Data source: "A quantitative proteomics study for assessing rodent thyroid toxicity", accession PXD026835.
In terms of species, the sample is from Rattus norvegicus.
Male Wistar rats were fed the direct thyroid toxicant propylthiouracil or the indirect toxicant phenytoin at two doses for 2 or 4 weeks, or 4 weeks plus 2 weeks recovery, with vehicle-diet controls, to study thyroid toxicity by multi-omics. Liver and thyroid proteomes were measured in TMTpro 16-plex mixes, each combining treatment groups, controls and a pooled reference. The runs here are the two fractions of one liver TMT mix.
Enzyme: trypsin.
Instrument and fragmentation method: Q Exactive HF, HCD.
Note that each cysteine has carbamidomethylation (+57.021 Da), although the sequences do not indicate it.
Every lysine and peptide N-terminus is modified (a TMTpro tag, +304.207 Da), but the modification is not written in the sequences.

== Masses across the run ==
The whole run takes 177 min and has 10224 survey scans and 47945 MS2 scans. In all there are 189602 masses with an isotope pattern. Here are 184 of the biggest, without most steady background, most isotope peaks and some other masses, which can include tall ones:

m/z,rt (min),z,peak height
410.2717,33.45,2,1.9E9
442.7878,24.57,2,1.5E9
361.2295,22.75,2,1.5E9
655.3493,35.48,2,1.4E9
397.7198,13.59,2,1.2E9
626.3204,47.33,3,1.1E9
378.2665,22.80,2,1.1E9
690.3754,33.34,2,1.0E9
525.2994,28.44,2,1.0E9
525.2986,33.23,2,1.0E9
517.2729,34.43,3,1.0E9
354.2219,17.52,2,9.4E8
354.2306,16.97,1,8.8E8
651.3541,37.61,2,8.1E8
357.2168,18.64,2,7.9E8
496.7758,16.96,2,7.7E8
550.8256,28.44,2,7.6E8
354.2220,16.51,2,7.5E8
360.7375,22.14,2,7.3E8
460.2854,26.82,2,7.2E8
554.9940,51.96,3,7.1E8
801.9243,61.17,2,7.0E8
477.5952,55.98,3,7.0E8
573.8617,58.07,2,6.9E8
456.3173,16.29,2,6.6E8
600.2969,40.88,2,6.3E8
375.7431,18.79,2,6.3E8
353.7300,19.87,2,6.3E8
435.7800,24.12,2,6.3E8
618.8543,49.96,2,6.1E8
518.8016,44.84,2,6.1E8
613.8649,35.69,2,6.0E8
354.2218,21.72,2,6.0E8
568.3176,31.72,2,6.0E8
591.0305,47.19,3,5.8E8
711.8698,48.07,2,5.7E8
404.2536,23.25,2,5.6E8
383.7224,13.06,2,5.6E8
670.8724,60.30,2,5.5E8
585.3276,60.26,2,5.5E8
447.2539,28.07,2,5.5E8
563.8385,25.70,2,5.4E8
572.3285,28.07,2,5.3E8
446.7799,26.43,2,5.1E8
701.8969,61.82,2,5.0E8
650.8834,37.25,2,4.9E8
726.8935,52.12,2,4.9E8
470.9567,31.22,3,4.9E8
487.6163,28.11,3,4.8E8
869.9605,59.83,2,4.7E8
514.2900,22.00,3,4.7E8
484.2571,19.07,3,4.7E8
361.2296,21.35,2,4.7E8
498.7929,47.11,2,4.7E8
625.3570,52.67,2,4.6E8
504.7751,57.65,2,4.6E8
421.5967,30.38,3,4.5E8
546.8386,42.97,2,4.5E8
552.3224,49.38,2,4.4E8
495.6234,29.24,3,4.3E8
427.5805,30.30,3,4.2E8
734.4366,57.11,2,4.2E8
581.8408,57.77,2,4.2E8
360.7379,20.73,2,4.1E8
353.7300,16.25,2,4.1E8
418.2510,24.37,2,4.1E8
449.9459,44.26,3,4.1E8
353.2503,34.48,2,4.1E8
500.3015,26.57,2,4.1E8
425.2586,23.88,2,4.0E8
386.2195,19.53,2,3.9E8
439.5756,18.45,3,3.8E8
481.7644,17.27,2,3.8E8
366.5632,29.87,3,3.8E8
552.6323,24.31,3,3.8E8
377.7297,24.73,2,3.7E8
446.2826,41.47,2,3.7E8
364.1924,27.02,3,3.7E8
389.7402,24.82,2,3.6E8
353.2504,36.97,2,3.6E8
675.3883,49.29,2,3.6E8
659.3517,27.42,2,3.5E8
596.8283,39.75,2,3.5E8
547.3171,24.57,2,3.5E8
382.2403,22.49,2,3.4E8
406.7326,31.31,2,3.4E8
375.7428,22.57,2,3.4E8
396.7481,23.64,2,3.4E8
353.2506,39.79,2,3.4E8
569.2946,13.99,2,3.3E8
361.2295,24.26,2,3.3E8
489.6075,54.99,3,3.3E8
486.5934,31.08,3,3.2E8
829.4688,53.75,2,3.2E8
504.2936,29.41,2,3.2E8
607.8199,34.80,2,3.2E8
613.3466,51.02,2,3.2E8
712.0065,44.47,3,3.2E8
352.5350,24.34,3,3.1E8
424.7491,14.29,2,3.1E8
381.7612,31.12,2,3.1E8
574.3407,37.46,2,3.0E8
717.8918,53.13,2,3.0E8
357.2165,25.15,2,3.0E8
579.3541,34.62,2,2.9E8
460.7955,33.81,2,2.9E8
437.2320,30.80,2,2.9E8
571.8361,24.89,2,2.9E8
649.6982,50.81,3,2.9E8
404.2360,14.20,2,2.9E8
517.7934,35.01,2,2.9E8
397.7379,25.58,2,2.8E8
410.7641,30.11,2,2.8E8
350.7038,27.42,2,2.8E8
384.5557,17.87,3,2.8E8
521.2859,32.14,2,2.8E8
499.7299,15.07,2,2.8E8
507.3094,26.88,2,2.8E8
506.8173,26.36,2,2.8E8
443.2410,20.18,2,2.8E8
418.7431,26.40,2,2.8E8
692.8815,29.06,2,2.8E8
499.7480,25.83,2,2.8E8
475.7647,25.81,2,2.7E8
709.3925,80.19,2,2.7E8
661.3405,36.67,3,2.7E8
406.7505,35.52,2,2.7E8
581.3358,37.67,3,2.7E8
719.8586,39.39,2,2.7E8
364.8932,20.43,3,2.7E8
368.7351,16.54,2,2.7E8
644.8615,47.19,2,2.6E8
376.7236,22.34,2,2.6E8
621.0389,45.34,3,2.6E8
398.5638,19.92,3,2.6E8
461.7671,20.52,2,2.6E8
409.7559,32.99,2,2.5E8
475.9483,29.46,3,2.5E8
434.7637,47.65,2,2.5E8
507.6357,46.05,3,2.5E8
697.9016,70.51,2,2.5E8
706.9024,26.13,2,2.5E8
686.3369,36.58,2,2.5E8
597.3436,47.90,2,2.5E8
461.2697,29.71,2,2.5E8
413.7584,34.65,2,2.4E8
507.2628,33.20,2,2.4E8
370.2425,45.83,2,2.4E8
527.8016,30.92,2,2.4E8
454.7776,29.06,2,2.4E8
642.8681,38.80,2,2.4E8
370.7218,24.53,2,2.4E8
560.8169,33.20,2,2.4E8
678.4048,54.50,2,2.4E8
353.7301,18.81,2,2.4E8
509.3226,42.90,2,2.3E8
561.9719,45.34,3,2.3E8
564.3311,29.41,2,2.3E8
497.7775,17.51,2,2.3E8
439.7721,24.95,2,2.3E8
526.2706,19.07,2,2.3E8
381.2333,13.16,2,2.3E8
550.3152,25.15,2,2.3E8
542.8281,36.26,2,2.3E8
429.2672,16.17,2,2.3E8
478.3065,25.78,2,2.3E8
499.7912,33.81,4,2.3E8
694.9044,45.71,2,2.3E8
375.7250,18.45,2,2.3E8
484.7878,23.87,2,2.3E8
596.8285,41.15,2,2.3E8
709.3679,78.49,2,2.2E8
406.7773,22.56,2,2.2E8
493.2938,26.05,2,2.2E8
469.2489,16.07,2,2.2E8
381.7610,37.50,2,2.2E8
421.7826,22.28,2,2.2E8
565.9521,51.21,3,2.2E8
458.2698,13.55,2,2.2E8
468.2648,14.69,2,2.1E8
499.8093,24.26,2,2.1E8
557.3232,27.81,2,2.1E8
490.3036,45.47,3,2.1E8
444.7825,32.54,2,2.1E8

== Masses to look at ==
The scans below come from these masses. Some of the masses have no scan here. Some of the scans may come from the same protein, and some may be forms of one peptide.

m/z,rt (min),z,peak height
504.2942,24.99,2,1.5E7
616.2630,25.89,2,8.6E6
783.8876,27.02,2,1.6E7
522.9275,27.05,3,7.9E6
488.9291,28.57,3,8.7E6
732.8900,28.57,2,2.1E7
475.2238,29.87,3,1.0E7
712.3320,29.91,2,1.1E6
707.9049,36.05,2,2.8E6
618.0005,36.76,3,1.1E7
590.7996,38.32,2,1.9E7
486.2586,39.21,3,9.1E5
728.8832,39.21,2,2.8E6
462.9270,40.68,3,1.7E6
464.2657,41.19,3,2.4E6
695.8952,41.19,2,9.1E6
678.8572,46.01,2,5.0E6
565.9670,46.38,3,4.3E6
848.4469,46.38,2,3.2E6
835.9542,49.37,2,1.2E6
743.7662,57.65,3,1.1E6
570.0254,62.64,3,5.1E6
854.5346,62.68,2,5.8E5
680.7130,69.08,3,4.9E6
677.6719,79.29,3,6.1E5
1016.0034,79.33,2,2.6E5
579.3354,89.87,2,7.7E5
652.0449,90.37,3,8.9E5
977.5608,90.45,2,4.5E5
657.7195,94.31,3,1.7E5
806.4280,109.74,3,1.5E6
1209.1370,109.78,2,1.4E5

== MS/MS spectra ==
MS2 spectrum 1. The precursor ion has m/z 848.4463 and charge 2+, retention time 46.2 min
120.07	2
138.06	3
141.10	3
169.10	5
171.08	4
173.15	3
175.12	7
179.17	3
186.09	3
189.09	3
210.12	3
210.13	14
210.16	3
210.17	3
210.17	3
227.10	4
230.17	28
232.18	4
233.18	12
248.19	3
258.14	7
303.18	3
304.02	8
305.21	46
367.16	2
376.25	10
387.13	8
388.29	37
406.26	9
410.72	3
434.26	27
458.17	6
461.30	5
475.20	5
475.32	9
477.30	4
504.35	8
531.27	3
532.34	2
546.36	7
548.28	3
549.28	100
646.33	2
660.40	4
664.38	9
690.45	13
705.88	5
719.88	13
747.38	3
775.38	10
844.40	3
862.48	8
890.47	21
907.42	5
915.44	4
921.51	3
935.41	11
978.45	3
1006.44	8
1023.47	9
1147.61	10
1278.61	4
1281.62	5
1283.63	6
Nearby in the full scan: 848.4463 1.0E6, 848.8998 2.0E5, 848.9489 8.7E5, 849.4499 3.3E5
Assignment: EDPECAKPAA - secure, 99%
Source protein: Complement C3 (C3, P01026)
Fragment assignments: 549.28 (b2) | 305.21 (intact tag) | 434.26 (b1) | 890.47 (int(PECAK)) | 690.45 (y4) | 719.88 (b7++) | 935.41 (b5) | 1147.61 (y8) | 775.38 (b4) | 664.38 (int(CAK)) | 406.26 (a1) | 387.13 (int(PEC)) | 1006.44 (b6) | 258.14 (y3) | 458.17 (int(PECA)) | 907.42 (a5) | 921.51 (y6) | 978.45 (a6) | 747.38 (a4) | 531.27 (b2-H2O) | 646.33 (b3)

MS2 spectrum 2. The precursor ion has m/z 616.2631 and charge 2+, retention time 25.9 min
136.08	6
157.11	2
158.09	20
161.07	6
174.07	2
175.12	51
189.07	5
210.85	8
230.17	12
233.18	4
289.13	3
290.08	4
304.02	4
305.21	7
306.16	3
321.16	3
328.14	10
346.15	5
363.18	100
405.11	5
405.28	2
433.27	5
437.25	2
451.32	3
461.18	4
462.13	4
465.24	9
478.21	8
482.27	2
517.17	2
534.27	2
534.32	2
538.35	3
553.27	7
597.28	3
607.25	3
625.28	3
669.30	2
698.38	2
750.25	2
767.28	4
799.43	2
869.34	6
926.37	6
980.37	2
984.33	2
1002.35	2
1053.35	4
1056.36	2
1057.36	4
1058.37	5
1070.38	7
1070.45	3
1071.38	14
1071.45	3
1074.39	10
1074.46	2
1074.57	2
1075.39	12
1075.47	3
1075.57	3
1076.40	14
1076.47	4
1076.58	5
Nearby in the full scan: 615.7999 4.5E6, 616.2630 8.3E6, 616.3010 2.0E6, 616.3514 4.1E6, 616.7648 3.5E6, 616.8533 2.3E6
Assignment: CCEDGMR - secure, 99%
Source protein: Complement C3 (C3, P01026)
Fragment assignments: 363.18 (y3) | 175.12 (y1) | 158.09 (y1-NH3) | 465.24 (b1) | 478.21 (y4) | 305.21 (intact tag) | 161.07 (int(GM-CO)) | 926.37 (b5) | 869.34 (b4) | 346.15 (y3-NH3) | 405.11 (int(CED)) | 189.07 (int(GM)) | 290.08 (int(CE)) | 767.28 (y6) | 461.18 (y4-NH3) | 462.13 (int(CEDG)) | 625.28 (b2) | 289.13 (y2-NH3) | 306.16 (y2) | 607.25 (y5) | 597.28 (a2) | 437.25 (a1) | 157.11 (y1-H2O) | 750.25 (y6-NH3)

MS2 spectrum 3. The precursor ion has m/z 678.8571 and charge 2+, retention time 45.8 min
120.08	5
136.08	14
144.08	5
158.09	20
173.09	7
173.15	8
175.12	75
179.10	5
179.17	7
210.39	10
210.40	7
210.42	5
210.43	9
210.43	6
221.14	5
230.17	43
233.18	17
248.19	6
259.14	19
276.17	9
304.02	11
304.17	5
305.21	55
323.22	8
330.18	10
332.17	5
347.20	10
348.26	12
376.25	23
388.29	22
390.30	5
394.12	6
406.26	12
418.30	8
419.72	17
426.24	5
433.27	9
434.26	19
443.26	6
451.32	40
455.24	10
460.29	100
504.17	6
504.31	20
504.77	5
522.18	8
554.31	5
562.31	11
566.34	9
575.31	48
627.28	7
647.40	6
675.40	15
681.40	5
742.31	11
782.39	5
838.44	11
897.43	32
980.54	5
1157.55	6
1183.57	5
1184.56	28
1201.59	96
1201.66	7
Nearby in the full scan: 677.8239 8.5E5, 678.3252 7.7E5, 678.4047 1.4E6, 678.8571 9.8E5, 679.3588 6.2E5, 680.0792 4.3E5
Assignment: AQYDDIATR - secure, 99%
Fragment assignments: 460.29 (y4) | 175.12 (y1) | 305.21 (intact tag) | 575.31 (y5) | 897.43 (b5) | 376.25 (b1) | 158.09 (y1-NH3) | 504.31 (b2) | 259.14 (y2-NH3) | 136.08 (imm. Y) | 348.26 (a1) | 347.20 (y3) | 330.18 (y3-NH3) | 276.17 (y2) | 522.18 (int(QYDD)) | 394.12 (int(YDD)) | 443.26 (y4-NH3) | 782.39 (b4)

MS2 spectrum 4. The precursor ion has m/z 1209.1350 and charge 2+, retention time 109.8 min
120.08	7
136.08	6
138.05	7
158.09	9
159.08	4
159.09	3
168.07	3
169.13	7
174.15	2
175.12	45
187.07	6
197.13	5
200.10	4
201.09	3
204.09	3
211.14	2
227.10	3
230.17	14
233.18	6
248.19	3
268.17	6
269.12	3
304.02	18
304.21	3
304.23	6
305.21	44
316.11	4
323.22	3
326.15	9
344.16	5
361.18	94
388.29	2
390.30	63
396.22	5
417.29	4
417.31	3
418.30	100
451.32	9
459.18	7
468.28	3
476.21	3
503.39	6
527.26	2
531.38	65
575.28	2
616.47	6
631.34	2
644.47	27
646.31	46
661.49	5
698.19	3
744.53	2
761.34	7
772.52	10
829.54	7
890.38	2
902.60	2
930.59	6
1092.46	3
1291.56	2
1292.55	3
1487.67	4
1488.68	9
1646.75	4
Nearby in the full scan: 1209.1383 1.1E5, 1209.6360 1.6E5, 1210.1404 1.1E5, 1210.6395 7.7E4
Assignment: ILLQGTPVAQMAEDAVDGER - secure, 99%
Source protein: Complement C3 (C3, P01026)
Fragment assignments: 418.30 (b1) | 361.18 (y3) | 531.38 (b2) | 390.30 (a1) | 646.31 (y6) | 175.12 (y1) | 305.21 (intact tag) | 644.47 (b3) | 772.52 (b4) | 158.09 (y1-NH3) | 761.34 (y7) | 169.13 (int(PV-CO)) | 459.18 (y4-NH3) | 829.54 (b5) | 930.59 (b6) | 268.17 (int(PVA)) | 187.07 (int(DA)) | 616.47 (a3) | 503.39 (a2) | 197.13 (int(PV)) | 344.16 (y3-NH3) | 396.22 (int(PVAQ)) | 1487.67 (y14) | 159.08 (int(GT)) | 316.11 (int(AED)) | 200.10 (int(AQ)) | 476.21 (y4) | 1092.46 (y10) | 1292.55 (y12 13C) | 201.09 (int(AE)) | 902.60 (a6) | 890.38 (y8) | 575.28 (y5) | 527.26 (int(PVAQM)) | 744.53 (a4) | 1291.56 (y12)

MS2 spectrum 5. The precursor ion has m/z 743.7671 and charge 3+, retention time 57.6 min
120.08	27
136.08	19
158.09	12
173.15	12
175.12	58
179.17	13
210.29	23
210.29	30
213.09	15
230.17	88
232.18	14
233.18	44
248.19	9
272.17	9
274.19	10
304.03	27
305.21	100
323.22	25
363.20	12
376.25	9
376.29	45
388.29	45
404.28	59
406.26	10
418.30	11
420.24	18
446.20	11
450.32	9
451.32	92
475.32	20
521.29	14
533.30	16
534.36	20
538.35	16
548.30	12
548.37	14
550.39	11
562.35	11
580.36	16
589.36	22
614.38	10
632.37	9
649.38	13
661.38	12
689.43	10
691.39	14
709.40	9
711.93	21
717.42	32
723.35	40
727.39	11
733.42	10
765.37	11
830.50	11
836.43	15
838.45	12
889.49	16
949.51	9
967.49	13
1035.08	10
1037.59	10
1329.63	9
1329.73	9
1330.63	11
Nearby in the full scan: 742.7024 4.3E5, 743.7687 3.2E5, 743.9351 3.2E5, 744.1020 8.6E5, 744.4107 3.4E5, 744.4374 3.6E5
Assignment: VANQIKEEEEK - secure, 99%
Source protein: SEC23-interacting protein (Sec23ip, A6IA18)
Fragment assignments: 305.21 (intact tag) | 451.32 (y1) | 404.28 (b1) | 376.29 (a1) | 717.42 (b4) | 589.36 (b3) | 475.32 (b2) | 580.36 (y2) | 691.39 (y3-H2O) | 967.49 (y5) | 838.45 (y4) | 830.50 (b5) | 562.35 (y2-H2O) | 689.43 (a4) | 709.40 (y3)

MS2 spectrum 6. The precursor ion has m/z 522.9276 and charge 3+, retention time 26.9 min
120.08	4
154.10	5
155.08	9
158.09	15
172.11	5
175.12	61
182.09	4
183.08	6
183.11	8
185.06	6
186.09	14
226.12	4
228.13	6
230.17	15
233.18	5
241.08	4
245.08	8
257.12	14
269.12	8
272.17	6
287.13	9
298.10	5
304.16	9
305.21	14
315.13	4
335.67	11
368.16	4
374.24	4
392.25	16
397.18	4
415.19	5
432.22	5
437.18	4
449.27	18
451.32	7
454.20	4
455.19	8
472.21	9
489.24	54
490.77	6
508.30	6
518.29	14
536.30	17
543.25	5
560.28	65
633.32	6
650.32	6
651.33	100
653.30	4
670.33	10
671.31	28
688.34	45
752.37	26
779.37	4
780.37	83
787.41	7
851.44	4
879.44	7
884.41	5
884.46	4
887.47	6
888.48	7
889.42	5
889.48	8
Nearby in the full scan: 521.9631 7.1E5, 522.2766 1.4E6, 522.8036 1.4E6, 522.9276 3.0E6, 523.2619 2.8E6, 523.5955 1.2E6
Assignment: SGSDEVQAGQER - secure, 99%
Source protein: Complement C3 (C3, P01026)
Fragment assignments: 651.33 (b4) | 780.37 (b5) | 560.28 (y5) | 175.12 (y1) | 489.24 (y4) | 688.34 (y6) | 671.31 (y6-NH3) | 752.37 (a5) | 449.27 (b2) | 536.30 (b3) | 392.25 (b1) | 158.09 (y1-NH3) | 518.29 (b3-H2O) | 257.12 (int(QAG)) | 305.21 (intact tag) | 186.09 (int(GQ)) | 335.67 (y6-H2O++) | 670.33 (y6-H2O) | 472.21 (y4-NH3) | 304.16 (y2) | 287.13 (y2-NH3) | 245.08 (int(DE)) | 879.44 (b6) | 787.41 (y7) | 508.30 (a3) | 633.32 (b4-H2O) | 228.13 (int(VQ)) | 432.22 (y3) | 415.19 (y3-NH3) | 543.25 (y5-NH3) | 851.44 (a6) | 315.13 (int(GQE))

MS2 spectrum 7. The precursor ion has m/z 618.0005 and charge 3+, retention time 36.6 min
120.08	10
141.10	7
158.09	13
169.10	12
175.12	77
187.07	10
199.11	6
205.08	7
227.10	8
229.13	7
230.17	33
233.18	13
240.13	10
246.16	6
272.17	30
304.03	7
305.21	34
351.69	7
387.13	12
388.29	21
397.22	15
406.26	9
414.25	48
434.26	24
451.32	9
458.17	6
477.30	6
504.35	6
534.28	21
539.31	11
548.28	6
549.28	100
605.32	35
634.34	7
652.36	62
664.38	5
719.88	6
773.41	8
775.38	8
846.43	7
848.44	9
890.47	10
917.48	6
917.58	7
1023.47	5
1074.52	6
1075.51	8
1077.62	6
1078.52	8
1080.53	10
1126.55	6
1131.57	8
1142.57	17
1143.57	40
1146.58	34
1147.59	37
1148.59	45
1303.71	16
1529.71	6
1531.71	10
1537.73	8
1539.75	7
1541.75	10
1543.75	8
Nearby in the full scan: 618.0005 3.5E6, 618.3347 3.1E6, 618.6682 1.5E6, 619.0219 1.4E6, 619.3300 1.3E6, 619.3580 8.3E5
Relative to scan 1, this peptide measures about 156.10 Da heavier. Shared peaks include scan 1's b1, b2, b4 and b7++. Moved by the same mass: that scan's y3 to 414.25 (y4 here), y6 to 1077.62 (y7 here), y8 to 1303.71 (y9 here).
Assignment: EDPECAKPAAR - secure, 99%
Source protein: Complement C3 (C3, P01026)
Fragment assignments: 549.28 (b2) | 175.12 (y1) | 652.36 (y9++) | 414.25 (y4) | 305.21 (intact tag) | 434.26 (b1) | 1303.71 (y9) | 397.22 (y4-NH3) | 158.09 (y1-NH3) | 387.13 (int(PEC)) | 539.31 (y7++) | 240.13 (int(PAA)) | 890.47 (int(PECAK)) | 406.26 (a1) | 775.38 (b4) | 229.13 (y2-NH3) | 917.58 (y6) | 246.16 (y2) | 458.17 (int(PECA)) | 719.88 (b7++) | 1077.62 (y7) | 664.38 (int(CAK))

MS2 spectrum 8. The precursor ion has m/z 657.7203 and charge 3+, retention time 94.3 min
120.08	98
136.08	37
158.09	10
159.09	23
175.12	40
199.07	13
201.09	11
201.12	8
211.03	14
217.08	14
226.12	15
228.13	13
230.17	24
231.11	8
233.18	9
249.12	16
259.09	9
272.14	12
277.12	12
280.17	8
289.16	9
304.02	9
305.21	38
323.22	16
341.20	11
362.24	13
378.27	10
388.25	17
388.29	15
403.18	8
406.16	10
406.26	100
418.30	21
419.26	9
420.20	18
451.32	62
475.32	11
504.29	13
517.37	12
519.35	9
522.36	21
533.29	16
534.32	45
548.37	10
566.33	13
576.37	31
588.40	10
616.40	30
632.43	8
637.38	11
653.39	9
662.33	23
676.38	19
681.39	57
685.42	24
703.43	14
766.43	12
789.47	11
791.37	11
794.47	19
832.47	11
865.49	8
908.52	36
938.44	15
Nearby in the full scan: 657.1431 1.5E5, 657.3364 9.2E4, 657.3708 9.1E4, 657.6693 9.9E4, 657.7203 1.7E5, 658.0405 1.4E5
Assignment: TQFLNVVVEDAK - secure, 99%
Source protein: Interferon gamma inducible protein, isoform CRA_a (Ifi47, A6HDU9)
Fragment assignments: 406.26 (b1) | 120.08 (imm. F) | 451.32 (y1) | 681.39 (b3) | 534.32 (b2) | 305.21 (intact tag) | 908.52 (b5) | 522.36 (y2) | 794.47 (b4) | 766.43 (y4) | 637.38 (y3) | 378.27 (a1) | 653.39 (a3) | 865.49 (y5)

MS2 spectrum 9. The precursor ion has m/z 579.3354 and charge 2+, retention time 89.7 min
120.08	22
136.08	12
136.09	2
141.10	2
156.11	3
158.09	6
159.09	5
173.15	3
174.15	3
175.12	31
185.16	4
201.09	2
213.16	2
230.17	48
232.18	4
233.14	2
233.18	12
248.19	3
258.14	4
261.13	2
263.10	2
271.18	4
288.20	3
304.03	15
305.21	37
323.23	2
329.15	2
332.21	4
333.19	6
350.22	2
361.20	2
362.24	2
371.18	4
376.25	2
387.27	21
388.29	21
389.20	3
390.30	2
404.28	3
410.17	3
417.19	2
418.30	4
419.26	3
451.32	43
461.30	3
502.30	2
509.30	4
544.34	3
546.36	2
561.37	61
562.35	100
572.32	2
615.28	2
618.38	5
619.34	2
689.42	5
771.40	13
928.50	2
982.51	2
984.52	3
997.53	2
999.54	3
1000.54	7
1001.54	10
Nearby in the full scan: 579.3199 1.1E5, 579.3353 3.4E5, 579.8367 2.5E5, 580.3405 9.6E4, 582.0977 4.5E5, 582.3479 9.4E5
Assignment: GFFDVLR - secure, 99%
Source protein: Dehydrogenase/reductase (SDR family) member 7 (Dhrs7l1, Q6I7R1)
Fragment assignments: 305.21 (intact tag) | 175.12 (y1) | 120.08 (imm. F) | 387.27 (y3) | 771.40 (b4) | 158.09 (y1-NH3) | 271.18 (y2-NH3) | 509.30 (b2) | 288.20 (y2) | 362.24 (b1) | 502.30 (y4)

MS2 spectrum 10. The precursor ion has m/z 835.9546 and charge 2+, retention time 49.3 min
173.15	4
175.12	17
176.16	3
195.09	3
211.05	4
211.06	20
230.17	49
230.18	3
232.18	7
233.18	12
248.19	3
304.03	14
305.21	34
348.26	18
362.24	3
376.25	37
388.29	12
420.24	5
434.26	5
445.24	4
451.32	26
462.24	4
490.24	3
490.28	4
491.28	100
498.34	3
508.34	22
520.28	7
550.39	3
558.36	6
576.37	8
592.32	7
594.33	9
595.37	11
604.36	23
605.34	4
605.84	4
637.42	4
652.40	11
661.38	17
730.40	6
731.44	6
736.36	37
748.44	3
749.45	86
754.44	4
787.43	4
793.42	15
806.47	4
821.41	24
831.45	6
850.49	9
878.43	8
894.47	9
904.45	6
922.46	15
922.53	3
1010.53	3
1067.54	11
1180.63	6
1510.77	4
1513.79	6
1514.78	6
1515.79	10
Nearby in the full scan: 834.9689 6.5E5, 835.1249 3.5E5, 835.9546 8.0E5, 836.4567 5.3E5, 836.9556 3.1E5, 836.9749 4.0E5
Assignment: ADIGCTPGSGK - secure, 99%
Source protein: Complement C3 (C3, P01026)
Fragment assignments: 491.28 (b2) | 749.45 (y5) | 376.25 (b1) | 305.21 (intact tag) | 451.32 (y1) | 821.41 (b5) | 604.36 (b3) | 508.34 (y2) | 348.26 (a1) | 661.38 (b4) | 793.42 (a5) | 922.46 (b6) | 1067.54 (y8) | 652.40 (y4) | 595.37 (y3) | 850.49 (y6) | 894.47 (a6) | 576.37 (a3) | 1180.63 (y9) | 731.44 (y5-H2O) | 904.45 (b6-H2O) | 1010.53 (y7)

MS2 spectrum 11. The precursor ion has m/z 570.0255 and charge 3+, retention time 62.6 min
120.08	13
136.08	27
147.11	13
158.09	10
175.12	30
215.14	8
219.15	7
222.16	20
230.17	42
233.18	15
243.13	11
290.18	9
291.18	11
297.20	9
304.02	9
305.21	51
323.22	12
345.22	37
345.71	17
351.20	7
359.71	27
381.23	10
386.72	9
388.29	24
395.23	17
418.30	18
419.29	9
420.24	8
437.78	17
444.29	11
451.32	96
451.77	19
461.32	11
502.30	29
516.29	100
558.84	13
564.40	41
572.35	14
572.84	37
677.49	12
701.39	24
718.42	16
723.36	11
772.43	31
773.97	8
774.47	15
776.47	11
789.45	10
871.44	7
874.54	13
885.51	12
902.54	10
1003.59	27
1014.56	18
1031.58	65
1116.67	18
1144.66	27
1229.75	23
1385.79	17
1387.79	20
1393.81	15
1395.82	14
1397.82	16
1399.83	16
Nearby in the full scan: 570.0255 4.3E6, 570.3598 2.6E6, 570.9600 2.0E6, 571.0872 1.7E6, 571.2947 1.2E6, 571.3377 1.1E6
Assignment: RQEALELIK - secure, 99%
Source protein: Complement C3 (C3, P01026)
Fragment assignments: 516.29 (b6++) | 451.32 (y1) | 1031.58 (b6) | 305.21 (intact tag) | 564.40 (y2) | 572.84 (b7++) | 772.43 (b4-NH3) | 1003.59 (a6) | 359.71 (b3++) | 1144.66 (b7) | 701.39 (b3-NH3) | 451.77 (b5++) | 1014.56 (b6-NH3) | 1116.67 (a7) | 395.23 (b4++) | 718.42 (b3) | 572.35 (b2-NH3) | 874.54 (a5) | 677.49 (y3) | 885.51 (b5-NH3) | 461.32 (b1) | 243.13 (int(LE)) | 789.45 (b4) | 902.54 (b5) | 386.72 (b4-NH3++) | 215.14 (int(LE-CO)) | 351.20 (b3-NH3++)

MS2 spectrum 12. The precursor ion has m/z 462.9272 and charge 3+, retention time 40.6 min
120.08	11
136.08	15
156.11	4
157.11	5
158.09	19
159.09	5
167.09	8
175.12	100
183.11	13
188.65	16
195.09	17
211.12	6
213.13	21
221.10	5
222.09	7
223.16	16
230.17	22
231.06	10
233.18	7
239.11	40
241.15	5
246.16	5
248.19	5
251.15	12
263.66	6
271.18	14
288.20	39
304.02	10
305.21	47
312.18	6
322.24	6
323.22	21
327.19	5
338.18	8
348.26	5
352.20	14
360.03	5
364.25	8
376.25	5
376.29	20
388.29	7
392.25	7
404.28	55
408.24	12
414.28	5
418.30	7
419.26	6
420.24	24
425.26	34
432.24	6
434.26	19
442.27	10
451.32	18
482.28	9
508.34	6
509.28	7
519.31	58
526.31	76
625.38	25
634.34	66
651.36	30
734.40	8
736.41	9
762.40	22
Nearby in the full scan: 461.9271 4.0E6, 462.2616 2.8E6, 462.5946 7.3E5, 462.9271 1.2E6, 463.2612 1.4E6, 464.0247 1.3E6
Assignment: VDDQVTHIR - secure, 99%
Source protein: Tyrosine-protein phosphatase non-receptor type 6 (Ptpn6, P81718)
Fragment assignments: 175.12 (y1) | 526.31 (y4) | 634.34 (b3) | 519.31 (b2) | 404.28 (b1) | 305.21 (intact tag) | 239.11 (int(TH)) | 288.20 (y2) | 425.26 (y3) | 625.38 (y5) | 762.40 (b4) | 213.13 (y3++) | 376.29 (a1) | 158.09 (y1-NH3) | 223.16 (int(HI-CO)) | 352.20 (int(THI)) | 271.18 (y2-NH3) | 251.15 (int(HI)) | 408.24 (y3-NH3) | 231.06 (int(DD)) | 736.41 (y6-NH3) | 734.40 (a4) | 338.18 (int(VTH)) | 509.28 (y4-NH3) | 263.66 (y4++) | 211.12 (int(TH-CO)) | 221.10 (int(TH-H2O)) | 157.11 (y1-H2O)

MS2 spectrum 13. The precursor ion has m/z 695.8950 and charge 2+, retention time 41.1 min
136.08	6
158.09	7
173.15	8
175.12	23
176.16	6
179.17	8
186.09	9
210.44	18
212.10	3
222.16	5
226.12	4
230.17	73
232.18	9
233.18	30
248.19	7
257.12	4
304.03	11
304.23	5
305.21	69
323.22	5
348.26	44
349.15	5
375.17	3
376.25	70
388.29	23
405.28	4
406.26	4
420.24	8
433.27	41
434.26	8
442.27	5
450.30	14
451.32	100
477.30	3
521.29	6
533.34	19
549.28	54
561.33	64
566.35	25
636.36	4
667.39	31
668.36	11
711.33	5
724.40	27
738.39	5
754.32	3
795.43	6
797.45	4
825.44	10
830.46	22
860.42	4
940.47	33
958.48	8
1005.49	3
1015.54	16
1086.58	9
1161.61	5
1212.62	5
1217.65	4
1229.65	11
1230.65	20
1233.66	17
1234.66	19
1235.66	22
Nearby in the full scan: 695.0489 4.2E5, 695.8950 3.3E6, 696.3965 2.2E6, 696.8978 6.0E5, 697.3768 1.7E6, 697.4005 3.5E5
Assignment: AGQYTDK - secure, 99%
Source protein: Complement C3 (C3, P01026)
Fragment assignments: 451.32 (y1) | 376.25 (b1) | 305.21 (intact tag) | 561.33 (b3) | 348.26 (a1) | 433.27 (b2) | 940.47 (b6) | 667.39 (y3) | 724.40 (b4) | 566.35 (y2) | 830.46 (y4) | 533.34 (a3) | 1015.54 (y6) | 825.44 (b5) | 186.09 (int(GQ)) | 158.09 (int(GQ-CO)) | 136.08 (imm. Y) | 349.15 (int(GQY)) | 797.45 (a5) | 405.28 (a2)

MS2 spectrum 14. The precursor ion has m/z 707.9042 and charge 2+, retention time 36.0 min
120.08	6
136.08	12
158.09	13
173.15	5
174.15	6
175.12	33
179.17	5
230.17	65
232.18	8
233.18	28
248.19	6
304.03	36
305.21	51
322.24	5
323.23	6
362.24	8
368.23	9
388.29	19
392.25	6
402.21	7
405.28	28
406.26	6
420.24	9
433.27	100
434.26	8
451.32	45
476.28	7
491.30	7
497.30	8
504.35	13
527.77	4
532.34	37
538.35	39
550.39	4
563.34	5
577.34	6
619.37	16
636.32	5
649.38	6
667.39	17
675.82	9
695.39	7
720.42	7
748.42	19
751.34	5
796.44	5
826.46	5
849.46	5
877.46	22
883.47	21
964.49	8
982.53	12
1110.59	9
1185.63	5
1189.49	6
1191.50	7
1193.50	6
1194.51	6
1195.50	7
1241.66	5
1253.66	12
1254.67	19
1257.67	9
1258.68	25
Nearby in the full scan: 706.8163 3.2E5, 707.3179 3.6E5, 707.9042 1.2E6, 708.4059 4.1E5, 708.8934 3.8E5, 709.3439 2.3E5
Assignment: QVSEESK - secure, 99%
Source protein: SEC23-interacting protein (Sec23ip, A6IA18)
Fragment assignments: 433.27 (b1) | 305.21 (intact tag) | 451.32 (y1) | 538.35 (y2) | 532.34 (b2) | 405.28 (a1) | 877.46 (b5) | 883.47 (y5) | 748.42 (b4) | 667.39 (y3) | 619.37 (b3) | 504.35 (a2) | 982.53 (y6) | 964.49 (b6) | 720.42 (a4) | 649.38 (y3-H2O) | 796.44 (y4) | 849.46 (a5)

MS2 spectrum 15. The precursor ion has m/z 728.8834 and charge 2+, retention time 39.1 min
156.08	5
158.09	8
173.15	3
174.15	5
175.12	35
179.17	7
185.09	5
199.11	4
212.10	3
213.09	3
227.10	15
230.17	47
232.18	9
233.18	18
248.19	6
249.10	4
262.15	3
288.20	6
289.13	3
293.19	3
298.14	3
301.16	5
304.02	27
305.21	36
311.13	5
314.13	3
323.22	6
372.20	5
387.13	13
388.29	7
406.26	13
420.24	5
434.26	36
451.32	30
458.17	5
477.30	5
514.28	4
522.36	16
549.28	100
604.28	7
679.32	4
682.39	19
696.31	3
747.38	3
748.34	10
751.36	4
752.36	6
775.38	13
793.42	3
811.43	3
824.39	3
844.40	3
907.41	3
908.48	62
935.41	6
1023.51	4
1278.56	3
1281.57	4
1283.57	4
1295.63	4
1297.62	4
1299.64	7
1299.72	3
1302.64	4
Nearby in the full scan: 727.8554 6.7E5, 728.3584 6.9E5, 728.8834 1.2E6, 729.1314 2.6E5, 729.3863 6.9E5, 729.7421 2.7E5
Compared with scan 1, this peptide measures about 239.13 Da lighter. The peaks in common include scan 1's b1, b2, b4 and b5. Shifted by that mass: that scan's y4 to 451.32 (y1 here), y6 to 682.39 (y3 here), y8 to 908.48 (y5 here).
Assignment: EDPECAK - secure, 99%
Source protein: Complement C3 (C3, P01026)
Fragment assignments: 549.28 (b2) | 908.48 (y5) | 434.26 (b1) | 305.21 (intact tag) | 451.32 (y1) | 682.39 (y3) | 522.36 (y2) | 227.10 (int(PE)) | 387.13 (int(PEC)) | 406.26 (a1) | 775.38 (b4) | 935.41 (b5) | 185.09 (int(DP-CO)) | 458.17 (int(PECA)) | 199.11 (int(PE-CO)) | 1023.51 (y6) | 747.38 (a4) | 793.42 (y4-H2O) | 907.41 (a5) | 811.43 (y4) | 213.09 (int(DP))

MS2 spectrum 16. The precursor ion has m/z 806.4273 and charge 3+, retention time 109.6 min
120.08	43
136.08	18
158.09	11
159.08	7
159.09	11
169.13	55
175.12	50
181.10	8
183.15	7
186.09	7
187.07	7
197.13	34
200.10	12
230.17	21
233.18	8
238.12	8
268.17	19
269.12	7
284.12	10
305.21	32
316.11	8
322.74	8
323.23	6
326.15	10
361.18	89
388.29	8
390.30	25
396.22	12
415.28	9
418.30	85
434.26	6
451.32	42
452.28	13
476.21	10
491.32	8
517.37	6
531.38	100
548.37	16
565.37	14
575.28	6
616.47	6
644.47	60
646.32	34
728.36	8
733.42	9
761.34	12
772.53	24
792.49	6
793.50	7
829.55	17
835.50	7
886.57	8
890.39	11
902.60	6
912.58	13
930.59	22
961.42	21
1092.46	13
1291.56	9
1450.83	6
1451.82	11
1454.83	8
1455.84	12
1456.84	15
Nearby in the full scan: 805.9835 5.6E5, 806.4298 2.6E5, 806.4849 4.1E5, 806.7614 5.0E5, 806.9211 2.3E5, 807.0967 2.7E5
The same neutral mass as scan 4, at another charge and at about the same time. The peaks in common include scan 4's y3, y4, y5, y6, y7, y8, y10 and y12.
Assignment: ILLQGTPVAQMAEDAVDGER - secure, 99%
Source protein: Complement C3 (C3, P01026)
Fragment assignments: 531.38 (b2) | 361.18 (y3) | 418.30 (b1) | 644.47 (b3) | 169.13 (int(PV-CO)) | 175.12 (y1) | 197.13 (int(PV)) | 646.32 (y6) | 305.21 (intact tag) | 390.30 (a1) | 772.53 (b4) | 930.59 (b6) | 961.42 (y9) | 268.17 (int(PVA)) | 829.55 (b5) | 1456.84 (b11) | 1092.46 (y10) | 912.58 (b6-H2O) | 396.22 (int(PVAQ)) | 761.34 (y7) | 200.10 (int(AQ)) | 158.09 (y1-NH3) | 890.39 (y8) | 476.21 (y4) | 1291.56 (y12) | 181.10 (y3++) | 316.11 (int(AED)) | 186.09 (int(QG)) | 159.08 (int(GT)) | 187.07 (int(DA)) | 902.60 (a6) | 575.28 (y5) | 616.47 (a3)

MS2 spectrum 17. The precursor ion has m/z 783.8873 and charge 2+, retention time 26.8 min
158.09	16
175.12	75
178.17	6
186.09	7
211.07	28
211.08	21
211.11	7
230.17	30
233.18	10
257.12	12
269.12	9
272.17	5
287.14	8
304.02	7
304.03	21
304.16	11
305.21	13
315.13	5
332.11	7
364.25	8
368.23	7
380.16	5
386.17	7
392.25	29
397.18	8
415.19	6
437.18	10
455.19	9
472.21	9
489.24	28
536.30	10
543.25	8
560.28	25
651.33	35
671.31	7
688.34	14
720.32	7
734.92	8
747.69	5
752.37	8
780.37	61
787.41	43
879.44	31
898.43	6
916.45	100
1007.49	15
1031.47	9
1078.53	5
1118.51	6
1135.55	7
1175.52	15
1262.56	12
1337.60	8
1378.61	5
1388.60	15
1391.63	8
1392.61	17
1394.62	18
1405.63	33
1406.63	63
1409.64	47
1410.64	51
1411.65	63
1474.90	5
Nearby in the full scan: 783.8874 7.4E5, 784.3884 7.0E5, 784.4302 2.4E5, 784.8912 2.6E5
Same neutral mass as scan 6, at another charge and at about the same time. Shared peaks include that scan's b5, b6, y1, y2, y4, y5, y6 and y7.
Assignment: SGSDEVQAGQER - secure, 99%
Source protein: Complement C3 (C3, P01026)
Fragment assignments: 916.45 (y8) | 175.12 (y1) | 780.37 (b5) | 787.41 (y7) | 651.33 (b4) | 879.44 (b6) | 392.25 (b1) | 489.24 (y4) | 560.28 (y5) | 158.09 (y1-NH3) | 1175.52 (y11) | 1007.49 (b7) | 688.34 (y6) | 305.21 (intact tag) | 257.12 (int(QAG)) | 304.16 (y2) | 536.30 (b3) | 472.21 (y4-NH3) | 1031.47 (y9) | 543.25 (y5-NH3) | 752.37 (a5) | 287.14 (y2-NH3) | 364.25 (a1) | 386.17 (int(AGQE)) | 186.09 (int(GQ)) | 1135.55 (b9) | 332.11 (int(SDE)) | 671.31 (y6-NH3) | 898.43 (y8-H2O) | 415.19 (y3-NH3) | 1118.51 (y10) | 315.13 (int(GQE)) | 1078.53 (b8)

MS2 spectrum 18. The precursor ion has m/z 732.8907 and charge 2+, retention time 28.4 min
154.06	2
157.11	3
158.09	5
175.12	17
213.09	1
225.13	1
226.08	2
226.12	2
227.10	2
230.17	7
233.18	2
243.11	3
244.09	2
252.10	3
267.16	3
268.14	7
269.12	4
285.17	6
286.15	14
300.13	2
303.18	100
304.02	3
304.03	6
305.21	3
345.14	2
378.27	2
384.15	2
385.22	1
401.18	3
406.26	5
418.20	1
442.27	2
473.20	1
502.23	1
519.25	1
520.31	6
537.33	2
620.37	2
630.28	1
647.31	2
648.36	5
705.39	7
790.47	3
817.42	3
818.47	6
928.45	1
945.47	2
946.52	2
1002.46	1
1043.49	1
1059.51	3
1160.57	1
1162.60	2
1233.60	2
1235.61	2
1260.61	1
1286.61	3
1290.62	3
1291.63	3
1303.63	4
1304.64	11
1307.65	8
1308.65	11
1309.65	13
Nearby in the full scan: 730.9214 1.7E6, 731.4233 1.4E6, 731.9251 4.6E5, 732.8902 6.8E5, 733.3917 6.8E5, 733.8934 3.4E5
Assignment: TNQGLQTDQR - secure, 99%
Source protein: Complement C3 (C3, P01026)
Fragment assignments: 303.18 (y2) | 175.12 (y1) | 286.15 (y2-NH3) | 705.39 (b4) | 285.17 (y2-H2O) | 818.47 (b5) | 520.31 (b2) | 158.09 (y1-NH3) | 406.26 (b1) | 648.36 (b3) | 790.47 (a5) | 817.42 (y7) | 401.18 (y3-NH3) | 1059.51 (y9) | 243.11 (int(NQ)) | 305.21 (intact tag) | 157.11 (y1-H2O) | 1162.60 (b8) | 946.52 (b6) | 345.14 (int(QTD)) | 300.13 (int(NQG)) | 620.37 (a3) | 378.27 (a1) | 244.09 (int(DQ)) | 647.31 (y5) | 945.47 (y8) | 928.45 (y8-NH3) | 519.25 (y4) | 502.23 (y4-NH3) | 630.28 (y5-NH3) | 418.20 (y3) | 473.20 (int(QTDQ))

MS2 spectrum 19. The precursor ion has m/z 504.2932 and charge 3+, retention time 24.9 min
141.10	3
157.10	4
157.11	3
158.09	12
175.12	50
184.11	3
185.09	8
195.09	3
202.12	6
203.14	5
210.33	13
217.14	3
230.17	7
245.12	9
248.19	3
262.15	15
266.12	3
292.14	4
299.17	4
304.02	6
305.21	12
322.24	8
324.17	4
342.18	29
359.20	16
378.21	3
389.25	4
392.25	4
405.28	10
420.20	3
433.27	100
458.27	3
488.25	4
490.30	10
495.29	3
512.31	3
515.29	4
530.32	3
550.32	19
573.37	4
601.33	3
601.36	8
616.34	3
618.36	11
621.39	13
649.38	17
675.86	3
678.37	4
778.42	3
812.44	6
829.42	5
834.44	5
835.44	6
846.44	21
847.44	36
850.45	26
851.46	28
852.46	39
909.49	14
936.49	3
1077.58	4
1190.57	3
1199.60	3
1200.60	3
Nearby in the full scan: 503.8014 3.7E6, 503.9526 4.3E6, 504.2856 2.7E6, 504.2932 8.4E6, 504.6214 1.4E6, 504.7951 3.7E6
Assignment: QPAPGHQTTLR isolated at M+1 - probable, 90%
Source protein: Complement C3 (C3, P01026)
Fragment assignments: 433.27 (b1) | 175.12 (y1) | 909.49 (y8) | 305.21 (intact tag) | 158.09 (y1-NH3) | 618.36 (y5) | 405.28 (a1) | 490.30 (y4) | 601.36 (b3) | 812.44 (y7) | 573.37 (a3) | 292.14 (int(PGH)) | 1077.58 (y10) | 389.25 (y3) | 420.20 (int(PGHQ)) | 378.21 (y6++) | 530.32 (b2) | 601.33 (y5-NH3) | 157.11 (y1-H2O)

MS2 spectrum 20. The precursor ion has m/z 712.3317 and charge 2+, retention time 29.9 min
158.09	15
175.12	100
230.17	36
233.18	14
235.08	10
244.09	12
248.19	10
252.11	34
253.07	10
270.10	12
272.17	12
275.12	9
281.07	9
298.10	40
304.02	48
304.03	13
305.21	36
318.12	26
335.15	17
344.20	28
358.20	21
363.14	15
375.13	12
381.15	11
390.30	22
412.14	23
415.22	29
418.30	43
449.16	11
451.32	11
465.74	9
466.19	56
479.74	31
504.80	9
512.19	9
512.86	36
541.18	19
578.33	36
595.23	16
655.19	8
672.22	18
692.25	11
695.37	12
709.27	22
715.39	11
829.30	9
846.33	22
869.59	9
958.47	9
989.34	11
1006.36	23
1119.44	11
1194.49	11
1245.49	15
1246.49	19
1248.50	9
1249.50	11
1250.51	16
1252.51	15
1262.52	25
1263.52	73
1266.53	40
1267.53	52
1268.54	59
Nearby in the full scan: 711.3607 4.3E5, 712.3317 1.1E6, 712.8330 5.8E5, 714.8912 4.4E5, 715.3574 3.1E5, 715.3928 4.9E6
Assignment: LCHNEMCR - secure, 99%
Source protein: Complement C3 (C3, P01026)
Fragment assignments: 175.12 (y1) | 466.19 (y3) | 418.30 (b1) | 578.33 (b2) | 305.21 (intact tag) | 479.74 (b5++) | 415.22 (b4++) | 318.12 (y2-NH3) | 1006.36 (y7) | 412.14 (int(CHN)) | 846.33 (y6) | 709.27 (y5) | 390.30 (a1) | 541.18 (int(CHNE)) | 335.15 (y2) | 595.23 (y4) | 158.09 (y1-NH3) | 363.14 (int(HNE-H2O)) | 375.13 (int(NEM)) | 692.25 (y5-NH3) | 715.39 (b3) | 989.34 (y7-NH3) | 449.16 (y3-NH3) | 381.15 (int(HNE)) | 512.19 (int(HNEM)) | 829.30 (y6-NH3) | 958.47 (b5)

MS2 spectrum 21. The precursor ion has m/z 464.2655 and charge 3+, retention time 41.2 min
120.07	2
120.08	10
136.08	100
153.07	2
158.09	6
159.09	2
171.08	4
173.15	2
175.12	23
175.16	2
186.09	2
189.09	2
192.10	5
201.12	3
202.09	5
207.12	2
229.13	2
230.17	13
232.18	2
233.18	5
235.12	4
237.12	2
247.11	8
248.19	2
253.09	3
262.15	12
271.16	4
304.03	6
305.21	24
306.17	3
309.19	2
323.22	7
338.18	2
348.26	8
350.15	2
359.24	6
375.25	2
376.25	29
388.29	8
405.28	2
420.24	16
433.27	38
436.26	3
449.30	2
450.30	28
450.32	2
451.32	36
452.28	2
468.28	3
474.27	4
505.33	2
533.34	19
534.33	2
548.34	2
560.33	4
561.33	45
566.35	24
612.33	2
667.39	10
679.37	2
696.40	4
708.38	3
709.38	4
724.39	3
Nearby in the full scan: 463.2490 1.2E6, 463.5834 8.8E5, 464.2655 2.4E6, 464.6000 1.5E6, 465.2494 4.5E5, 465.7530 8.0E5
Same neutral mass as scan 13, at another charge and at about the same time. Recurring here: that scan's b1, b2, b3, b4, y1, y2 and y3.
Assignment: AGQYTDK - secure, 99%
Source protein: Complement C3 (C3, P01026)
Fragment assignments: 136.08 (imm. Y) | 561.33 (b3) | 433.27 (b2) | 451.32 (y1) | 376.25 (b1) | 305.21 (intact tag) | 566.35 (y2) | 533.34 (a3) | 667.39 (y3) | 348.26 (a1) | 158.09 (int(GQ-CO)) | 696.40 (a4) | 724.39 (b4) | 548.34 (y2-H2O) | 186.09 (int(GQ)) | 405.28 (a2)

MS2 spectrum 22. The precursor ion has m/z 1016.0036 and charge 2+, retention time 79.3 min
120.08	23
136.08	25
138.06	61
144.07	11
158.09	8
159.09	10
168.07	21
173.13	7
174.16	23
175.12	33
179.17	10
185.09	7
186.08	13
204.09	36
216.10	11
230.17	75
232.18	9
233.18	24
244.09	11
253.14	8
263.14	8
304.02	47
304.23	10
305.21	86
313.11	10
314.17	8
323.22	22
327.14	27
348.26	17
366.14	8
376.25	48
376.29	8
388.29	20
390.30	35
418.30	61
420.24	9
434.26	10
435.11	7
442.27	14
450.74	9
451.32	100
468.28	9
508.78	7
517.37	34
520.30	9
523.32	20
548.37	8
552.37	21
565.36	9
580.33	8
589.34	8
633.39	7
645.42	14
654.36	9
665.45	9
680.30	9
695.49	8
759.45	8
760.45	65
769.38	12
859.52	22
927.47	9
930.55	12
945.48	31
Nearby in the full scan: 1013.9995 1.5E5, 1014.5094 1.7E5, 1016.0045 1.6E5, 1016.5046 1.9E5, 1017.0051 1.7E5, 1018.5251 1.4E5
Assignment: AFMDCCNYITK - secure, 99%
Source protein: Complement C3 (C3, P01026)
Fragment assignments: 451.32 (y1) | 305.21 (intact tag) | 376.25 (b1) | 136.08 (imm. Y) | 120.08 (imm. F) | 552.37 (y2) | 523.32 (b2) | 348.26 (a1) | 769.38 (b4) | 665.45 (y3) | 654.36 (b3) | 435.11 (int(CCN))

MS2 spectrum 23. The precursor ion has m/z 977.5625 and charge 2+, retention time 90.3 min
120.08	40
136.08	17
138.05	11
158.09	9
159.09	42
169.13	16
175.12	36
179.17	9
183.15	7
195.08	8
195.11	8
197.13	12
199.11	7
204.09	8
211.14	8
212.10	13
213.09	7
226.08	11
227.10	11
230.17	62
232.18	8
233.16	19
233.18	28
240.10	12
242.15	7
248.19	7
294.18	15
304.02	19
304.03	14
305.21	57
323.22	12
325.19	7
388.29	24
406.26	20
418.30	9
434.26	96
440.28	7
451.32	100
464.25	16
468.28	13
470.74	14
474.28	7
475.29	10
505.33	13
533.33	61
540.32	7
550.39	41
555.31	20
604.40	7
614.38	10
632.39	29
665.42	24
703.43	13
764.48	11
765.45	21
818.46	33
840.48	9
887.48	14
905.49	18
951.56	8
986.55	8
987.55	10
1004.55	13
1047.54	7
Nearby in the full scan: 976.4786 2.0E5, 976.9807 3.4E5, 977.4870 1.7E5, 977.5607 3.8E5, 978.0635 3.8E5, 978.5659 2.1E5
Assignment: EVVADSVWVDVK - secure, 99%
Source protein: Complement C3 (C3, P01026)
Fragment assignments: 451.32 (y1) | 434.26 (b1) | 533.33 (b2) | 305.21 (intact tag) | 159.09 (imm. W) | 550.39 (y2) | 818.46 (b5) | 632.39 (b3) | 665.42 (y3) | 406.26 (a1) | 905.49 (b6) | 887.48 (b6-H2O) | 703.43 (b4) | 505.33 (a2) | 1004.55 (b7) | 764.48 (y4) | 614.38 (b3-H2O) | 987.55 (b7-H2O 13C) | 986.55 (b7-H2O) | 604.40 (a3)

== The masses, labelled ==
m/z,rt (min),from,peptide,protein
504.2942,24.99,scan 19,QPAPGHQTTLR isolated at M+1,C3
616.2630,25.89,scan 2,CCEDGMR,C3
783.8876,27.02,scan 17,SGSDEVQAGQER,C3
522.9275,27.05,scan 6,SGSDEVQAGQER,C3
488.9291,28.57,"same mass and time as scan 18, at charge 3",TNQGLQTDQR,C3
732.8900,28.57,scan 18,TNQGLQTDQR,C3
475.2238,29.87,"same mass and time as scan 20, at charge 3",LCHNEMCR,C3
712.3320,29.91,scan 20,LCHNEMCR,C3
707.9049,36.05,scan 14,QVSEESK,Sec23ip
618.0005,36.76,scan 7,EDPECAKPAAR,C3
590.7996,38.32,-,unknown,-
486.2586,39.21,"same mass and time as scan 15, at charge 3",EDPECAK,C3
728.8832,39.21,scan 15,EDPECAK,C3
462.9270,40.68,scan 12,VDDQVTHIR,Ptpn6
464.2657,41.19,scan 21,AGQYTDK,C3
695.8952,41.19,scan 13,AGQYTDK,C3
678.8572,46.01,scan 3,AQYDDIATR,-
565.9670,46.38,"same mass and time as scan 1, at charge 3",EDPECAKPAA,C3
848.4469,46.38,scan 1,EDPECAKPAA,C3
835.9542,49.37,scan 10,ADIGCTPGSGK,C3
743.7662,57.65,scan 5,VANQIKEEEEK,Sec23ip
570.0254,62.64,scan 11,RQEALELIK,C3
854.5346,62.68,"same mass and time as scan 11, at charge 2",RQEALELIK,C3
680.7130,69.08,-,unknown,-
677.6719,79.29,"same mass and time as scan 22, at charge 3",AFMDCCNYITK,C3
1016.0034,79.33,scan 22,AFMDCCNYITK,C3
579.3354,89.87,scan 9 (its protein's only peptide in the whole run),GFFDVLR,Dhrs7l1 (rests on one peptide)
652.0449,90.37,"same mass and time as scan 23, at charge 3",EVVADSVWVDVK,C3
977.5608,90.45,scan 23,EVVADSVWVDVK,C3
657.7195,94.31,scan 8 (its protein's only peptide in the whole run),TQFLNVVVEDAK,Ifi47 (rests on one peptide)
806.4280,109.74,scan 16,ILLQGTPVAQMAEDAVDGER,C3
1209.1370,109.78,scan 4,ILLQGTPVAQMAEDAVDGER,C3

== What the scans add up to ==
- Scans 1, 2, 4, 6, 7, 10, 11, 13, 15, 16, 17, 18, 19, 20, 21, 22 and 23: 14 peptides of Complement C3 (C3, P01026). These scans cover residues 544-555, 573-583, 622-632, 647-667, 682-688, 693-699, 723-733, 980-999, 1042-1050, 1505-1512 and 1571-1582 of its 1663 residues.
- Scans 5 and 14: 2 peptides of SEC23-interacting protein (Sec23ip, A6IA18). These scans cover residues 621-627 and 904-914 of its 1005 residues.